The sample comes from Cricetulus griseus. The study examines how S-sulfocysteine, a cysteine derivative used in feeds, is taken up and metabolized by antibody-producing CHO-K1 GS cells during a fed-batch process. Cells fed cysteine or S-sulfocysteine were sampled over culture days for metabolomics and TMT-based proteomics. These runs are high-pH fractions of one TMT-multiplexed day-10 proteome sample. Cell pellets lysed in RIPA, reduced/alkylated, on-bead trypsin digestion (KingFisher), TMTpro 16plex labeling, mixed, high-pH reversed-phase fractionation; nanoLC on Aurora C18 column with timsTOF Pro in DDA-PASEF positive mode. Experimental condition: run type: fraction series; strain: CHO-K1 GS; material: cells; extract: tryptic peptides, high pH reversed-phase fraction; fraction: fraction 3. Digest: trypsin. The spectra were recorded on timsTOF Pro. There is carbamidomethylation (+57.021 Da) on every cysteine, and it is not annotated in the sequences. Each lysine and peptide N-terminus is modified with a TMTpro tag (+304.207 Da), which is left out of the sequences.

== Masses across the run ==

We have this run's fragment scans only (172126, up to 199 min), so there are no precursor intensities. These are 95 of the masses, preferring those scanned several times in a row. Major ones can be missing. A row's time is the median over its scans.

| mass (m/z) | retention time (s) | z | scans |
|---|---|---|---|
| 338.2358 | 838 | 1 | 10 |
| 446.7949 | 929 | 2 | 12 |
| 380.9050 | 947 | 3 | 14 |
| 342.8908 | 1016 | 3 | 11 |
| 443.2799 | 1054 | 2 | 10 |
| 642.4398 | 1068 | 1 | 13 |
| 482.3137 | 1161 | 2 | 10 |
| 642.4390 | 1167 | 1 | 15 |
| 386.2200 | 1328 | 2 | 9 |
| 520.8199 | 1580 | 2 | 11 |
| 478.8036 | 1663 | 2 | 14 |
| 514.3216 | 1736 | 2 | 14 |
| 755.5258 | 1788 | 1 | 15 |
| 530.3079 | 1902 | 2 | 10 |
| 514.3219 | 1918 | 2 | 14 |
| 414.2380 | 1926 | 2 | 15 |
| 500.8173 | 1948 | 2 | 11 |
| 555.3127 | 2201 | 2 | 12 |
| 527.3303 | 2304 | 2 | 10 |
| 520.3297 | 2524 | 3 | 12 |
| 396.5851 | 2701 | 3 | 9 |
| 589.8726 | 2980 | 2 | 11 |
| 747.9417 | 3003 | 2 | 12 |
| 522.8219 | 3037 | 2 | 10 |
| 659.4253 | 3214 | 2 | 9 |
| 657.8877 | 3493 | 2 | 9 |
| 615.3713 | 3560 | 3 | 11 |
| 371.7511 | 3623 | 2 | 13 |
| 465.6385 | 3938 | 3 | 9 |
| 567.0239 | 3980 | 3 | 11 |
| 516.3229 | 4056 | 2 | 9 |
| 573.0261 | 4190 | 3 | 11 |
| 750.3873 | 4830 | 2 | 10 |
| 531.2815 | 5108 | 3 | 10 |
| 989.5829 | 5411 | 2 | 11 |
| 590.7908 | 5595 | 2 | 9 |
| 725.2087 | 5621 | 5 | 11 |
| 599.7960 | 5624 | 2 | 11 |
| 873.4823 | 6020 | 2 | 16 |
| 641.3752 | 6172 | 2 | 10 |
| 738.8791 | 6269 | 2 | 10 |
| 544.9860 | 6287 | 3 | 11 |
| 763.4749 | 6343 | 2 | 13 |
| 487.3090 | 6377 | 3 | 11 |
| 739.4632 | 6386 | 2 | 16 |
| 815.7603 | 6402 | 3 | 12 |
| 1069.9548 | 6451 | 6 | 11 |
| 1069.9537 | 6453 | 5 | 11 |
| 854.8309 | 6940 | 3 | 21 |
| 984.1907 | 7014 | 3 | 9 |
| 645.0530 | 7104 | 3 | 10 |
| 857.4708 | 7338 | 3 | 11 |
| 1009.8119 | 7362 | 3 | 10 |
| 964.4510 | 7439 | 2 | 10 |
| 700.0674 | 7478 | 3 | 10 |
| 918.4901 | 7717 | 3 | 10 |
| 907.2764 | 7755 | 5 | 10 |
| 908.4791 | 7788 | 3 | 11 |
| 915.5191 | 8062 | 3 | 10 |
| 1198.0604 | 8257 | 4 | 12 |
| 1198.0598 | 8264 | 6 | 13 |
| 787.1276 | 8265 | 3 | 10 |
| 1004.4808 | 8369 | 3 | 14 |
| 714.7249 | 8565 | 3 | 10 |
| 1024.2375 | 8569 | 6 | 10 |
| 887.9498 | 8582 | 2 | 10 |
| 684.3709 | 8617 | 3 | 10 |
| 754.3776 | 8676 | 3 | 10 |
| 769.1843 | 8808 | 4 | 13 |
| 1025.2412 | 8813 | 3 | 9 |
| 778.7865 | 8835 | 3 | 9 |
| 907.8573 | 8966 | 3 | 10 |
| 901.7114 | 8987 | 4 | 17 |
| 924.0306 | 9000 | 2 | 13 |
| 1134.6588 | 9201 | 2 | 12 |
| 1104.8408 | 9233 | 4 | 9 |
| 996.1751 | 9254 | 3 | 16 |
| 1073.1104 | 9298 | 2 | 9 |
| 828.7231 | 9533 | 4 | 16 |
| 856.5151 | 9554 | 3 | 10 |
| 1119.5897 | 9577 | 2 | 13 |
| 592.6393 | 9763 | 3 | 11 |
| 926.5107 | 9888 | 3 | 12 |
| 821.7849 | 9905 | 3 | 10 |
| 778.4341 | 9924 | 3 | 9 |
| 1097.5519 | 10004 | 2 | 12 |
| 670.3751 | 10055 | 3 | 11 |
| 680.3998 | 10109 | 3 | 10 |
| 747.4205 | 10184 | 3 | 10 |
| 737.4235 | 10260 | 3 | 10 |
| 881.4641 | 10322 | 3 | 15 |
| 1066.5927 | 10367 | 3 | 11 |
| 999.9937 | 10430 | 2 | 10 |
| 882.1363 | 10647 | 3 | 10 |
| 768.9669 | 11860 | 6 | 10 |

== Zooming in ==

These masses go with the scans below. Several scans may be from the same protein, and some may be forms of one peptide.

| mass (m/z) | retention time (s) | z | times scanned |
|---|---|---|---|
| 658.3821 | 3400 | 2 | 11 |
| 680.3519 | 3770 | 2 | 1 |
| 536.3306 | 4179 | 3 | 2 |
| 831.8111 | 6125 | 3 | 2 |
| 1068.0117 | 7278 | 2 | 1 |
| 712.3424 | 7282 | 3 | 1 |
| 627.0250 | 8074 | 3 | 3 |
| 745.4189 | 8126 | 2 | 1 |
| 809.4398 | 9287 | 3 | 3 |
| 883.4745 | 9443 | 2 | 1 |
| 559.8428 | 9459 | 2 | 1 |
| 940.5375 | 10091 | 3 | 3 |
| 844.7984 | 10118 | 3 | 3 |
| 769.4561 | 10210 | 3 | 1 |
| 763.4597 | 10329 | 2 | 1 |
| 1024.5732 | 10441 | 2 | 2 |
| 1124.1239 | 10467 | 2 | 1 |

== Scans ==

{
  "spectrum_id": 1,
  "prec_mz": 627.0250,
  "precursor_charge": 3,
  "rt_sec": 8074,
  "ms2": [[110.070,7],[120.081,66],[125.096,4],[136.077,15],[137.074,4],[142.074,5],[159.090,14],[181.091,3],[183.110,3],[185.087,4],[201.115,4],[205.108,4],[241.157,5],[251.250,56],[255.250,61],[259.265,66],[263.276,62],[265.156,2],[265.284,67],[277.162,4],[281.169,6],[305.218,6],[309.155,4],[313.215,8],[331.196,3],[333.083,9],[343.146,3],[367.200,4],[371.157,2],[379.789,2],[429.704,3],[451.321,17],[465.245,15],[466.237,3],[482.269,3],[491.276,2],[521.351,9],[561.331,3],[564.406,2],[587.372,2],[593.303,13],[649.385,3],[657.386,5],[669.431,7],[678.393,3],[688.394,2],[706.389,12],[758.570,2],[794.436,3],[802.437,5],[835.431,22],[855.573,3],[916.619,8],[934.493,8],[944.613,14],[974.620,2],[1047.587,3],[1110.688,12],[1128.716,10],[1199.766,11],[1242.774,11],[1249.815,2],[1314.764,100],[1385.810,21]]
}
Leading candidate: CQIEVLYFAK (confident, 99%)
Annotated peaks:
120.081 immonium F
136.077 immonium Y
451.321 y1
465.245 b1
593.303 b2
669.431 y3
678.393 a3
706.389 b3
835.431 b4
934.493 b5
1047.587 b6

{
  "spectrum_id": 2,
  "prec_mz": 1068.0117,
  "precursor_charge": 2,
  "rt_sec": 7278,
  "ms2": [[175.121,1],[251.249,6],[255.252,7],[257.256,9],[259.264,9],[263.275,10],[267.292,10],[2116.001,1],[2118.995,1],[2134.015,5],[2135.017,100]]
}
Leading candidate: ATYSTNCPVWEEAFR (tentative, 60%)
Annotated peaks:
175.121 y1
2135.017 parent

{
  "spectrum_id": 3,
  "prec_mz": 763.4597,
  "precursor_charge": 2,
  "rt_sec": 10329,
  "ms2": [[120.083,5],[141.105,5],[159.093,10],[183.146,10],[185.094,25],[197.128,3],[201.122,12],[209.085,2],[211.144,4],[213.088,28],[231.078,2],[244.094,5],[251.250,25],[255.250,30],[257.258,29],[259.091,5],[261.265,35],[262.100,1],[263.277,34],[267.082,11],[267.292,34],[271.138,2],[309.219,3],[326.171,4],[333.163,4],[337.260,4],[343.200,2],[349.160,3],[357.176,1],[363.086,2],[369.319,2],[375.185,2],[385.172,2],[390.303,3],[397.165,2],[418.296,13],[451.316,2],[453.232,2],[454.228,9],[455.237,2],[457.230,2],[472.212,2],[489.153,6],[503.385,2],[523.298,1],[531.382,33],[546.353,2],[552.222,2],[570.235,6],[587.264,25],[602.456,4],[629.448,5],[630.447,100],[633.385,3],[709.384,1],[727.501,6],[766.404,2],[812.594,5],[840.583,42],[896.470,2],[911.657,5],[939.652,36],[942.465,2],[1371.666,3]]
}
Leading candidate: LLVPLVPDLQD (confident, 99%)
Annotated peaks:
197.128 internal-VP
211.144 internal-PL
213.088 internal-PD
244.094 y2-H2O
262.100 y2
326.171 internal-PDL
357.176 y3-H2O
375.185 y3
390.303 a1
418.296 b1
454.228 internal-PDLQ
503.385 a2
531.382 b2
570.235 y5-NH3
587.264 y5
602.456 a3
630.447 b3
727.501 b4
812.594 a5
840.583 b5
896.470 y8
911.657 a6
939.652 b6

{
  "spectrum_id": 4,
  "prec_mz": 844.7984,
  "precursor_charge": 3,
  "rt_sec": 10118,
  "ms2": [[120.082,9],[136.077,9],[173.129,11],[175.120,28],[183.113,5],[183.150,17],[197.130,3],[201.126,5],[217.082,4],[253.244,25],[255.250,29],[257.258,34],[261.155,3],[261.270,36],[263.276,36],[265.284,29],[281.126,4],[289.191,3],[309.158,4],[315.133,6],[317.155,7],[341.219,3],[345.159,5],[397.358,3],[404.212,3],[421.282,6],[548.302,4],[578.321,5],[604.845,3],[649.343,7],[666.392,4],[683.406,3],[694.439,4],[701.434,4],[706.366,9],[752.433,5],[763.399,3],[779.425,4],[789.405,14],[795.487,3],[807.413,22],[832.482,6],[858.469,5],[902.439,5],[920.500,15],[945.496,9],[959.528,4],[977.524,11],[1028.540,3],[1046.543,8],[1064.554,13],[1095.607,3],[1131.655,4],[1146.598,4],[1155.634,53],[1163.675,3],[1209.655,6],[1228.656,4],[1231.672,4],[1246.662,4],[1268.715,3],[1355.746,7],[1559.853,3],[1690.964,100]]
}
Leading candidate: GEGTGTLGSISLPLSELLQAER (confident, 99%)
Annotated peaks:
175.120 y1
548.302 b3
578.321 y10++
649.343 b4
706.366 b5
779.425 a6
789.405 b6-H2O
807.413 b6
858.469 y7
920.500 b7
945.496 y8
977.524 b8
1046.543 b9-H2O
1064.554 b9
1155.634 y10
1246.662 b11-H2O
1268.715 y11
1355.746 y12

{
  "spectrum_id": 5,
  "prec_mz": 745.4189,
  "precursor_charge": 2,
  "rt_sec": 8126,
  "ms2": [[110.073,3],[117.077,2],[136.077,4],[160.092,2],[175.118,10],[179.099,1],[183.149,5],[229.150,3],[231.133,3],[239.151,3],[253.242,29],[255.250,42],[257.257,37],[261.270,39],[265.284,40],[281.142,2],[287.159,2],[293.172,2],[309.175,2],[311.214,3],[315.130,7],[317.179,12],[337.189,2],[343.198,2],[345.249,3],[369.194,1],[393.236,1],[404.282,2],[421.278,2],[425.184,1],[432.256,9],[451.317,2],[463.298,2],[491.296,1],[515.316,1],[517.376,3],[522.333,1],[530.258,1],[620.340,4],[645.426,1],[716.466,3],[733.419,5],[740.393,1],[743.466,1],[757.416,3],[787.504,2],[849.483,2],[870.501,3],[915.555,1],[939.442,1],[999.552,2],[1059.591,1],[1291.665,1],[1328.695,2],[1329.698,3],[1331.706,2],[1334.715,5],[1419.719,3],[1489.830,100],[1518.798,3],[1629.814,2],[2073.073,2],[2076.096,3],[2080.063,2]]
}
Leading candidate: WELPLDGSLR (leaning, 75%)
Annotated peaks:
175.118 y1
432.256 y4
463.298 a1
491.296 b1
530.258 y5-NH3
620.340 b2
733.419 b3
740.393 y7-NH3
757.416 y7
870.501 y8
999.552 y9
1489.830 parent

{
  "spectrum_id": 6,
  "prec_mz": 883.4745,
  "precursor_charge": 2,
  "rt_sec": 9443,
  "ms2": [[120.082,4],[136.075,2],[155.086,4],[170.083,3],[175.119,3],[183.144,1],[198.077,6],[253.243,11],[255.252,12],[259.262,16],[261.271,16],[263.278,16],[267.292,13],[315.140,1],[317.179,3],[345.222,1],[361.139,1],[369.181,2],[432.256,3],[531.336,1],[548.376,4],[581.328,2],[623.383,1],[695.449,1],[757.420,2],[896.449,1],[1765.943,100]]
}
Leading candidate: FEWELPLDGSLR (fairly confident, 90%)
Annotated peaks:
120.082 immonium F
175.119 y1
432.256 y4
581.328 b2
757.420 y7
896.449 b4
1765.943 parent

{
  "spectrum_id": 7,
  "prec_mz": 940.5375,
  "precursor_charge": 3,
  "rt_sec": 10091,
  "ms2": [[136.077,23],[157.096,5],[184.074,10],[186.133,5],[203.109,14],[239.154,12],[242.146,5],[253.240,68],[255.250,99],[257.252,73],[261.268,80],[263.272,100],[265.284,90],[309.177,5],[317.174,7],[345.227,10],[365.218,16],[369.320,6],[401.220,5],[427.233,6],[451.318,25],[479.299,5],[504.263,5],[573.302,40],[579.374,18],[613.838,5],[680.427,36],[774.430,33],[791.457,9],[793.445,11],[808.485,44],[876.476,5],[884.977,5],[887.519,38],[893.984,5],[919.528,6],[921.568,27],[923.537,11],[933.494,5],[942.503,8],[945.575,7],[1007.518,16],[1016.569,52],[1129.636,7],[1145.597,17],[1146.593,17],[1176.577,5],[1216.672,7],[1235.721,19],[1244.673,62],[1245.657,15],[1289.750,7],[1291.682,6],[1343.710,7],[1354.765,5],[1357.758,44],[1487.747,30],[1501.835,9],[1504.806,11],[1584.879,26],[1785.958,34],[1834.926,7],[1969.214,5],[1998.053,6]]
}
Leading candidate: PTAAELEEVLQVNSLIQTQK (confident, 99%)
Annotated peaks:
451.318 y1
579.374 y2
680.427 y3
774.430 b5
791.457 y4-NH3
808.485 y4
887.519 b6
921.568 y5
1016.569 b7
1145.597 b8
1146.593 b8 isotope
1216.672 a9
1235.721 y8
1244.673 b9
1357.758 b10
1584.879 b12
1785.958 b14

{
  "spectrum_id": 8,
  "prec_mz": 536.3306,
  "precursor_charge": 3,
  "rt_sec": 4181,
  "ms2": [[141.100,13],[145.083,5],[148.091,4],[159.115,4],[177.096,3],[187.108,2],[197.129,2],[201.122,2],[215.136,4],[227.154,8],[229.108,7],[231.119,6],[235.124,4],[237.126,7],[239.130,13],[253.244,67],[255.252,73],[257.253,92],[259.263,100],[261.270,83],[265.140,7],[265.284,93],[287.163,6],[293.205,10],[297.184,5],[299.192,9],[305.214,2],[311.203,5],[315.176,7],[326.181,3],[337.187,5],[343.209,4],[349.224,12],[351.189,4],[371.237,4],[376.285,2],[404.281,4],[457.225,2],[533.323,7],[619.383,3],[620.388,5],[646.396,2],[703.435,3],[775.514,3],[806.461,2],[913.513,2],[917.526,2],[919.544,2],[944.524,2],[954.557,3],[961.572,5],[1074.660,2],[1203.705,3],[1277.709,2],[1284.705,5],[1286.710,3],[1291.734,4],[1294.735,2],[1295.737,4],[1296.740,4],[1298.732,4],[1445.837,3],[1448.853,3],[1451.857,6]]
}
Leading candidate: VELGEKPAR (fairly confident, 90%)
Annotated peaks:
305.214 whole tag
326.181 y3-NH3
343.209 y3
376.285 a1
404.281 b1
533.323 b2
703.435 b4
775.514 y4
961.572 y6
1074.660 y7
1203.705 y8

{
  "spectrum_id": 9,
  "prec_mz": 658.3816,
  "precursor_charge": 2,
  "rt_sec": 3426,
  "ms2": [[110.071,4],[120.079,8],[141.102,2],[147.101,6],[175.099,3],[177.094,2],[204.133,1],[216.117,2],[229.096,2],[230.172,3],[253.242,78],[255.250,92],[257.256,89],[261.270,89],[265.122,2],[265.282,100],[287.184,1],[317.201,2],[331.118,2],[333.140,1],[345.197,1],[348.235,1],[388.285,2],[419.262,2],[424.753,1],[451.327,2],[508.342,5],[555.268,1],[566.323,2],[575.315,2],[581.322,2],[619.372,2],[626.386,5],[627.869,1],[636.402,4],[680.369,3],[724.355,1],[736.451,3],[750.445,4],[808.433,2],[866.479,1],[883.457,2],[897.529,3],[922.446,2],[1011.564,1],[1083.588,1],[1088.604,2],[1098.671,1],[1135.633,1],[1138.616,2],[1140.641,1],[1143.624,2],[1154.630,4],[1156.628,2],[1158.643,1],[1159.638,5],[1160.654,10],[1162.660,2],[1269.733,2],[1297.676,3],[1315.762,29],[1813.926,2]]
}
Leading candidate: unknown

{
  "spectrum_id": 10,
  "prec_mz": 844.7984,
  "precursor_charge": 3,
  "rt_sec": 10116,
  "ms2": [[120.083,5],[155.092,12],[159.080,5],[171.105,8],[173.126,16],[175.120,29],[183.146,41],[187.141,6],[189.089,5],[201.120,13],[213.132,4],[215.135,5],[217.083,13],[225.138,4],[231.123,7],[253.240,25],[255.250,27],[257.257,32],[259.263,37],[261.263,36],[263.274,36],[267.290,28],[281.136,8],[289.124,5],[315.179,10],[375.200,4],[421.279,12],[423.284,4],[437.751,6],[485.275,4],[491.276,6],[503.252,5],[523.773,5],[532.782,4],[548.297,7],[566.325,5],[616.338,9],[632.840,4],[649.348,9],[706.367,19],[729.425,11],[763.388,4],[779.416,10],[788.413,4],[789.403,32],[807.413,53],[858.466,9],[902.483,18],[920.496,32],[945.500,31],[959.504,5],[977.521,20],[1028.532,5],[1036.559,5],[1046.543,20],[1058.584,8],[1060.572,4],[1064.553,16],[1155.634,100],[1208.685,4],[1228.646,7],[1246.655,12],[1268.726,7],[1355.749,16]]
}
Same precursor as scan 4 and at about the same time. Recurring here: that scan's b8, b9, y1, y7, y8, y10, y11 and y12.
Leading candidate: GEGTGTLGSISLPLSELLQAER (confident, 99%)
Annotated peaks:
175.120 y1
217.083 internal-SE
375.200 y3
491.276 b2
503.252 y4
548.297 b3
616.338 y5
649.348 b4
706.367 b5
729.425 y6
779.416 a6
789.403 b6-H2O
807.413 b6
858.466 y7
902.483 b7-H2O
920.496 b7
945.500 y8
959.504 b8-H2O
977.521 b8
1036.559 a9
1046.543 b9-H2O
1058.584 y9
1064.553 b9
1155.634 y10
1246.655 b11-H2O
1268.726 y11
1355.749 y12

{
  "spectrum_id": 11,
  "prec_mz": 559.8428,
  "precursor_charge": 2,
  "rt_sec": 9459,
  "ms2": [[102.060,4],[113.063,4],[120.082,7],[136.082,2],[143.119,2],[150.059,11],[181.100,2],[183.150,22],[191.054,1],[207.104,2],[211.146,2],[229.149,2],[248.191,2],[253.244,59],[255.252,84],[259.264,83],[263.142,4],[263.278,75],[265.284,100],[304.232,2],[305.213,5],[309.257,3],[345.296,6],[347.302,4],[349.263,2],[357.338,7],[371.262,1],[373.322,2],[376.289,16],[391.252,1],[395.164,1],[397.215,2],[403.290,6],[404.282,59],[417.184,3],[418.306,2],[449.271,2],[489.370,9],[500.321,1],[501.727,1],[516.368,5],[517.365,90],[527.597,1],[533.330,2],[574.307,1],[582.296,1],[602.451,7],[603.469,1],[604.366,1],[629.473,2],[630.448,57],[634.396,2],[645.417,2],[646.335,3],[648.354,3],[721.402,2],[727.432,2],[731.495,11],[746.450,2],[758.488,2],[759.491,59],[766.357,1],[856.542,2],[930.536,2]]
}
Leading candidate: VILEPLM (confident, 98%)
Annotated peaks:
150.059 y1
263.142 y2
305.213 whole tag
376.289 a1
404.282 b1
489.370 a2
517.365 b2
602.451 a3
630.448 b3
731.495 a4
759.491 b4
856.542 b5

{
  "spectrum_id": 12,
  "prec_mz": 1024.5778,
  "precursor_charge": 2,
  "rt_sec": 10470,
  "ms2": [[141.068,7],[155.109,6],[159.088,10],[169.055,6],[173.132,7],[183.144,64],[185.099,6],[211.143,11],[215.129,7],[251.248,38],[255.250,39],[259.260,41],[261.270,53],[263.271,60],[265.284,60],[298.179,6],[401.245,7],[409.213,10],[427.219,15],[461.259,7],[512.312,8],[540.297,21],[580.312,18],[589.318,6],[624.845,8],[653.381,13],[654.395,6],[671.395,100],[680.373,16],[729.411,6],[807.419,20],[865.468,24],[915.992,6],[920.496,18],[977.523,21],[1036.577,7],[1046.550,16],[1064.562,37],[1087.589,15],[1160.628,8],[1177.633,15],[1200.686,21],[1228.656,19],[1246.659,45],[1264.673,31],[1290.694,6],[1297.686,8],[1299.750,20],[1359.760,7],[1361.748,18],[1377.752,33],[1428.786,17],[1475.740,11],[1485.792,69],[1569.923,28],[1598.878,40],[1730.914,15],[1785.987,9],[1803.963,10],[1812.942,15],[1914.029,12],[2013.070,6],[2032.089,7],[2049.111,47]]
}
Compared with scan 4, this peptide measures about 484.23 Da lighter. The peaks in common include scan 4's b6, b7, b8 and b9. Shifted by that mass: scan 4's y8 to 461.259 (y4 here), y10 to 671.395 (y6 here).
Leading candidate: GEGTGTLGSISLPLSELL (confident, 99%)
Annotated peaks:
427.219 internal-PLSE
461.259 y4
653.381 y6-H2O
671.395 y6
807.419 b6
920.496 b7
977.523 b8
1046.550 b9-H2O
1064.562 b9
1177.633 b10
1246.659 b11-H2O
1264.673 b11
1359.760 b12-H2O
1377.752 b12
1803.963 b16

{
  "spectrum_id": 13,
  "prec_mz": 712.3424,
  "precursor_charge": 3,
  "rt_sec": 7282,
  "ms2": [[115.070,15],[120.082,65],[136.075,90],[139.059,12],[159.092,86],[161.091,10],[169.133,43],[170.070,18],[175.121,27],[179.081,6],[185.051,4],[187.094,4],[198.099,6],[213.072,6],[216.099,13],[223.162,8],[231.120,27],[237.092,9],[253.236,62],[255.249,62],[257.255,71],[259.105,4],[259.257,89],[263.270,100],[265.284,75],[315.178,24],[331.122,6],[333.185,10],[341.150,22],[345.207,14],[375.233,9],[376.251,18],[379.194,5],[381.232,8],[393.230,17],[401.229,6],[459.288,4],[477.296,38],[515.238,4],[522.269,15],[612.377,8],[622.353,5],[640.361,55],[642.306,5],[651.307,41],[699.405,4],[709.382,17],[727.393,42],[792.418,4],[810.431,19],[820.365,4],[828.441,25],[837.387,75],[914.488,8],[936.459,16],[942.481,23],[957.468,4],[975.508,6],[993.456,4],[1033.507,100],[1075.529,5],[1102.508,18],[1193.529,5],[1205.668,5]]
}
Leading candidate: ATYSTNCPVWEEAFR (confident, 99%)
Annotated peaks:
120.082 immonium F
136.075 immonium Y
159.092 immonium W
175.121 y1
216.099 internal-TN
376.251 b1
459.288 b2-H2O
477.296 b2
522.269 y4
622.353 b3-H2O
640.361 b3
651.307 y5
709.382 b4-H2O
727.393 b4
810.431 b5-H2O
820.365 y6-NH3
828.441 b5
837.387 y6
914.488 a6
936.459 y7
942.481 b6
1033.507 y8
1102.508 b7
1193.529 y9

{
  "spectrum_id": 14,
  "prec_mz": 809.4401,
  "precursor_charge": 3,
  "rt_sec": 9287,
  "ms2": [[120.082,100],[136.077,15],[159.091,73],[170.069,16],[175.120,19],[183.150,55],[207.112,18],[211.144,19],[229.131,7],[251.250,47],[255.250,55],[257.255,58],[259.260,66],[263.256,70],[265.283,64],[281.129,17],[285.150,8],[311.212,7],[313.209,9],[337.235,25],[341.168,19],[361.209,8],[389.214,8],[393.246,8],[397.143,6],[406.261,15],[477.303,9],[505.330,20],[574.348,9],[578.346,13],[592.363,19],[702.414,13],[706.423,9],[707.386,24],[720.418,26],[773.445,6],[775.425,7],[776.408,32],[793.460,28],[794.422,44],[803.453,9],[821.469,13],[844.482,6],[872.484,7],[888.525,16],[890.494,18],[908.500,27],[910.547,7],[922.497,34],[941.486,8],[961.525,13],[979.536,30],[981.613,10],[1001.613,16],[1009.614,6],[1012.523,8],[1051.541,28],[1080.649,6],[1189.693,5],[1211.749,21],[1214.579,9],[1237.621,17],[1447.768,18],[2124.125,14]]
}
Leading candidate: TVSQTSAPIWEESASFLIR (fairly confident, 90%)
Annotated peaks:
120.082 immonium F
159.091 immonium W
175.120 y1
183.150 internal-PI-CO
211.144 internal-PI
406.261 b1
505.330 b2
574.348 b3-H2O
592.363 b3
702.414 b4-H2O
706.423 y6
720.418 b4
793.460 y7
803.453 b5-H2O
821.469 b5
890.494 b6-H2O
908.500 b6
922.497 y8
961.525 b7-H2O
979.536 b7
1051.541 y9
1237.621 y10
1447.768 y12

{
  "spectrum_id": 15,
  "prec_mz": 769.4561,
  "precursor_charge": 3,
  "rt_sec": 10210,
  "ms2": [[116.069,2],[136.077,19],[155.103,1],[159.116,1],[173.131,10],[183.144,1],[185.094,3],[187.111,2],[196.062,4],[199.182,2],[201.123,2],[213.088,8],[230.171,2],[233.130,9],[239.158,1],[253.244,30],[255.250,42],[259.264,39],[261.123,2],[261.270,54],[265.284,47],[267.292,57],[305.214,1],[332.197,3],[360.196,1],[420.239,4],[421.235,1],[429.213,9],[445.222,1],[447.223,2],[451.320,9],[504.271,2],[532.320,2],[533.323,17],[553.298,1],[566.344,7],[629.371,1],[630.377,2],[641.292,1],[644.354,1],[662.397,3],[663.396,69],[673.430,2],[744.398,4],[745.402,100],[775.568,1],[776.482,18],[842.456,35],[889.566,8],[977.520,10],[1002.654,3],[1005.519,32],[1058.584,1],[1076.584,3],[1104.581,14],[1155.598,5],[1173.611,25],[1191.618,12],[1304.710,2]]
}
Leading candidate: DLPDPYVSLLLLPDK (confident, 99%)
Annotated peaks:
136.077 immonium Y
201.123 internal-SL
213.088 internal-PD
233.130 internal-PY-CO
261.123 internal-PY
305.214 whole tag
332.197 y3++
420.239 b1
447.223 internal-PYVS
451.320 y1
533.323 b2
566.344 y2
630.377 b3
663.396 y3
745.402 b4
776.482 y4
842.456 b5
889.566 y5
977.520 a6
1002.654 y6
1005.519 b6
1104.581 b7
1173.611 b8-H2O
1191.618 b8
1304.710 b9

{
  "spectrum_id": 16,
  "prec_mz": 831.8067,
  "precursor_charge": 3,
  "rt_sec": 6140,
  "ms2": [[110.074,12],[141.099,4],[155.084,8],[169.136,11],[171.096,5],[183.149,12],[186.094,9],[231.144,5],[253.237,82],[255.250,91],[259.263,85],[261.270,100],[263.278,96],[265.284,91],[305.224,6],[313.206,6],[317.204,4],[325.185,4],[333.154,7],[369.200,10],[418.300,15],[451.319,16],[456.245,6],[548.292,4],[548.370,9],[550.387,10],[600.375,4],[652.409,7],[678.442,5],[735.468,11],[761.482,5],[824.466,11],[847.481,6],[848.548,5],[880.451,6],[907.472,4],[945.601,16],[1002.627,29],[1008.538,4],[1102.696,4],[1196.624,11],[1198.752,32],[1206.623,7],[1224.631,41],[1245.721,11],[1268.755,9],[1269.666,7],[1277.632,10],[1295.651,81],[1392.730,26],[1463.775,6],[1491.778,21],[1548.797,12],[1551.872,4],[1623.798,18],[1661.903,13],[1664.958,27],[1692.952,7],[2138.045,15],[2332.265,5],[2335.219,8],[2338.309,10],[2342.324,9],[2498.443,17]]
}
Leading candidate: LPHGDSPSEAPVGPLGQVK (confident, 99%)
Annotated peaks:
110.074 immonium H
325.185 internal-APVG
418.300 b1
451.319 y1
456.245 b6++
548.292 b8++
550.387 y2
652.409 b3
678.442 y3
735.468 y4
824.466 b5
848.548 y5
945.601 y6
1002.627 y7
1008.538 b7
1196.624 a9
1198.752 y9
1206.623 b9-H2O
1224.631 b9
1277.632 b10-H2O
1295.651 b10
1392.730 b11
1463.775 a12
1491.778 b12
1548.797 b13

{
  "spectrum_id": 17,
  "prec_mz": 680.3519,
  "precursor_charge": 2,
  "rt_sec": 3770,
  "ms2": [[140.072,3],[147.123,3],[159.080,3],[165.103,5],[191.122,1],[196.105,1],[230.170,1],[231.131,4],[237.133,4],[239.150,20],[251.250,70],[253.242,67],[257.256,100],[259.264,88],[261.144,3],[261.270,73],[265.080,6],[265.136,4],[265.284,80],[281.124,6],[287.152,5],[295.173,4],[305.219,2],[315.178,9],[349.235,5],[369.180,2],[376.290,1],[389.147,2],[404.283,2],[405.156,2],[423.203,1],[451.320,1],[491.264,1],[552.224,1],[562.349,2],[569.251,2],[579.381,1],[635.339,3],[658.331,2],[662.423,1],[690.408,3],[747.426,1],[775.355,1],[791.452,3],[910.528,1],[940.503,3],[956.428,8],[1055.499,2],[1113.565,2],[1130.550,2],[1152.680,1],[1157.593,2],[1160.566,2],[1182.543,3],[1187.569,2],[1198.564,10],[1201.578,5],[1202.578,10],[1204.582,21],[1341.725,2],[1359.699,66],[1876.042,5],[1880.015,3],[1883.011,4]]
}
Leading candidate: VGTQTFCSR (fairly confident, 90%)
Annotated peaks:
376.290 a1
404.283 b1
405.156 y3-NH3
552.224 y4-NH3
562.349 b3
569.251 y4
690.408 b4
791.452 b5
956.428 y8
1359.699 parent

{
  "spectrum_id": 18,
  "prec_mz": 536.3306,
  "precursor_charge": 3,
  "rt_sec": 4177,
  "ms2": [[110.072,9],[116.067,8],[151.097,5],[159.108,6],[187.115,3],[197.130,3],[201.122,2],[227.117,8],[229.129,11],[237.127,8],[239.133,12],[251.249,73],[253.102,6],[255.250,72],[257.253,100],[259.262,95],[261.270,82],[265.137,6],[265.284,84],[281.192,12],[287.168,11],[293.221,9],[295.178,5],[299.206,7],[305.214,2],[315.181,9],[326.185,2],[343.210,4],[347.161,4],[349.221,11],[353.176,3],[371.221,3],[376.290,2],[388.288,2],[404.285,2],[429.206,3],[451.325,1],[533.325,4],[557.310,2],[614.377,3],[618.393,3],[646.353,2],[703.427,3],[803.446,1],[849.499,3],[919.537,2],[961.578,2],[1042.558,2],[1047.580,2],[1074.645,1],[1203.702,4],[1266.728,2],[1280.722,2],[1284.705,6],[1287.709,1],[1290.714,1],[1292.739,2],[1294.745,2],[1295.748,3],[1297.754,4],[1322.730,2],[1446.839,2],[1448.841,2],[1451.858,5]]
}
The same precursor as scan 8 and at about the same time. Recurring here: that scan's b1, b2, b4, y3, y6, y7 and y8.
Leading candidate: VELGEKPAR (fairly confident, 90%)
Annotated peaks:
229.129 y2-NH3
305.214 whole tag
326.185 y3-NH3
343.210 y3
376.290 a1
404.285 b1
533.325 b2
703.427 b4
961.578 y6
1074.645 y7
1203.702 y8

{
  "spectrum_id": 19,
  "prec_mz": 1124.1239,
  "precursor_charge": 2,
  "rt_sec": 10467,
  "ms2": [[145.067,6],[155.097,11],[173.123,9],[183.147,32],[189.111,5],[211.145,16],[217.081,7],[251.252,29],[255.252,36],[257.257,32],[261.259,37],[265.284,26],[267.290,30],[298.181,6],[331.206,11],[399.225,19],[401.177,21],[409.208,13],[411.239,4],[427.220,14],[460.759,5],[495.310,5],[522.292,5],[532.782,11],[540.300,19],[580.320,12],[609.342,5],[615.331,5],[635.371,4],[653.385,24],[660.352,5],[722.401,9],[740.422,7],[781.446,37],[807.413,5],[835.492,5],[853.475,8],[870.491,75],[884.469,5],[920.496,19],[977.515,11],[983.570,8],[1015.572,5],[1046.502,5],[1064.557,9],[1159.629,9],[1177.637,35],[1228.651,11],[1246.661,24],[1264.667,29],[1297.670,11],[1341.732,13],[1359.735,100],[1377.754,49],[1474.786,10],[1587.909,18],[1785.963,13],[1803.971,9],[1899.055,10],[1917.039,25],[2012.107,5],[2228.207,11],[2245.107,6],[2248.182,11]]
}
Relative to scan 12, this peptide measures about 199.09 Da heavier. Recurring here: scan 12's b6, b7, b8, b9, b10, b11, b12 and b16. Shifted by that mass: that scan's y4 to 660.352 (y6 here), y6 to 870.491 (y8 here).
Leading candidate: GEGTGTLGSISLPLSELLQA (confident, 99%)
Annotated peaks:
183.147 internal-LP-CO
211.145 internal-LP
217.081 internal-SE
427.220 internal-PLSE
540.300 internal-PLSEL
653.385 internal-PLSELL
660.352 y6
807.413 b6
853.475 y8-NH3
870.491 y8
920.496 b7
977.515 b8
983.570 y9
1064.557 b9
1159.629 b10-H2O
1177.637 b10
1246.661 b11-H2O
1264.667 b11
1359.735 b12-H2O
1377.754 b12
1474.786 b13
1587.909 b14
1785.963 b16-H2O
1803.971 b16
1899.055 b17-H2O
1917.039 b17
2012.107 b18-H2O

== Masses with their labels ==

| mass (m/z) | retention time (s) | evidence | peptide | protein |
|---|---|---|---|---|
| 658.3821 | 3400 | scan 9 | no label | - |
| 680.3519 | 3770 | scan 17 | VGTQTFCSR | Esyt1 |
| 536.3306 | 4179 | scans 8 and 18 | VELGEKPAR | Esyt1 |
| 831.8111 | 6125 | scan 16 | LPHGDSPSEAPVGPLGQVK | Esyt1 |
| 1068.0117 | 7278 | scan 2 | ATYSTNCPVWEEAFR (uncertain) | Esyt1, if the peptide is right |
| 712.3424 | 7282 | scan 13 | ATYSTNCPVWEEAFR | Esyt1 |
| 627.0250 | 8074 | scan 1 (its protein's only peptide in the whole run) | CQIEVLYFAK | Mocs2 (rests on one peptide) |
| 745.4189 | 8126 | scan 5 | WELPLDGSLR (uncertain) | Esyt1, if the peptide is right |
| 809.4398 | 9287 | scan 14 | TVSQTSAPIWEESASFLIR | Esyt1 |
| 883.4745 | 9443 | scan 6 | FEWELPLDGSLR | Esyt1 |
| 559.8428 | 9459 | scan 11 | VILEPLM | Esyt1 |
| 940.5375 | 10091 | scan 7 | PTAAELEEVLQVNSLIQTQK | Esyt1 |
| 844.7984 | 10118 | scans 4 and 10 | GEGTGTLGSISLPLSELLQAER | Esyt1 |
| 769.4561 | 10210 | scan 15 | DLPDPYVSLLLLPDK | Esyt1 |
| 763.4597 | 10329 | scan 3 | LLVPLVPDLQD | Esyt1 |
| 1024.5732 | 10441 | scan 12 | GEGTGTLGSISLPLSELL | Esyt1 |
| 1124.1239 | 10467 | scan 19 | GEGTGTLGSISLPLSELLQA | Esyt1 |

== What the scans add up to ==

- Scans 3, 4, 6, 7, 8, 10, 11, 12, 13, 14, 15, 16, 17, 18 and 19: 13 peptides of Extended synaptotagmin-1 (Esyt1, A0A8C2MCB3). These scans cover residues 175-183, 236-242, 299-309, 355-363, 507-521, 760-779, 824-842, 855-876, 946-964, 992-1006 and 1029-1040 of its 1092 residues. Scans 2 and 5 may belong here too.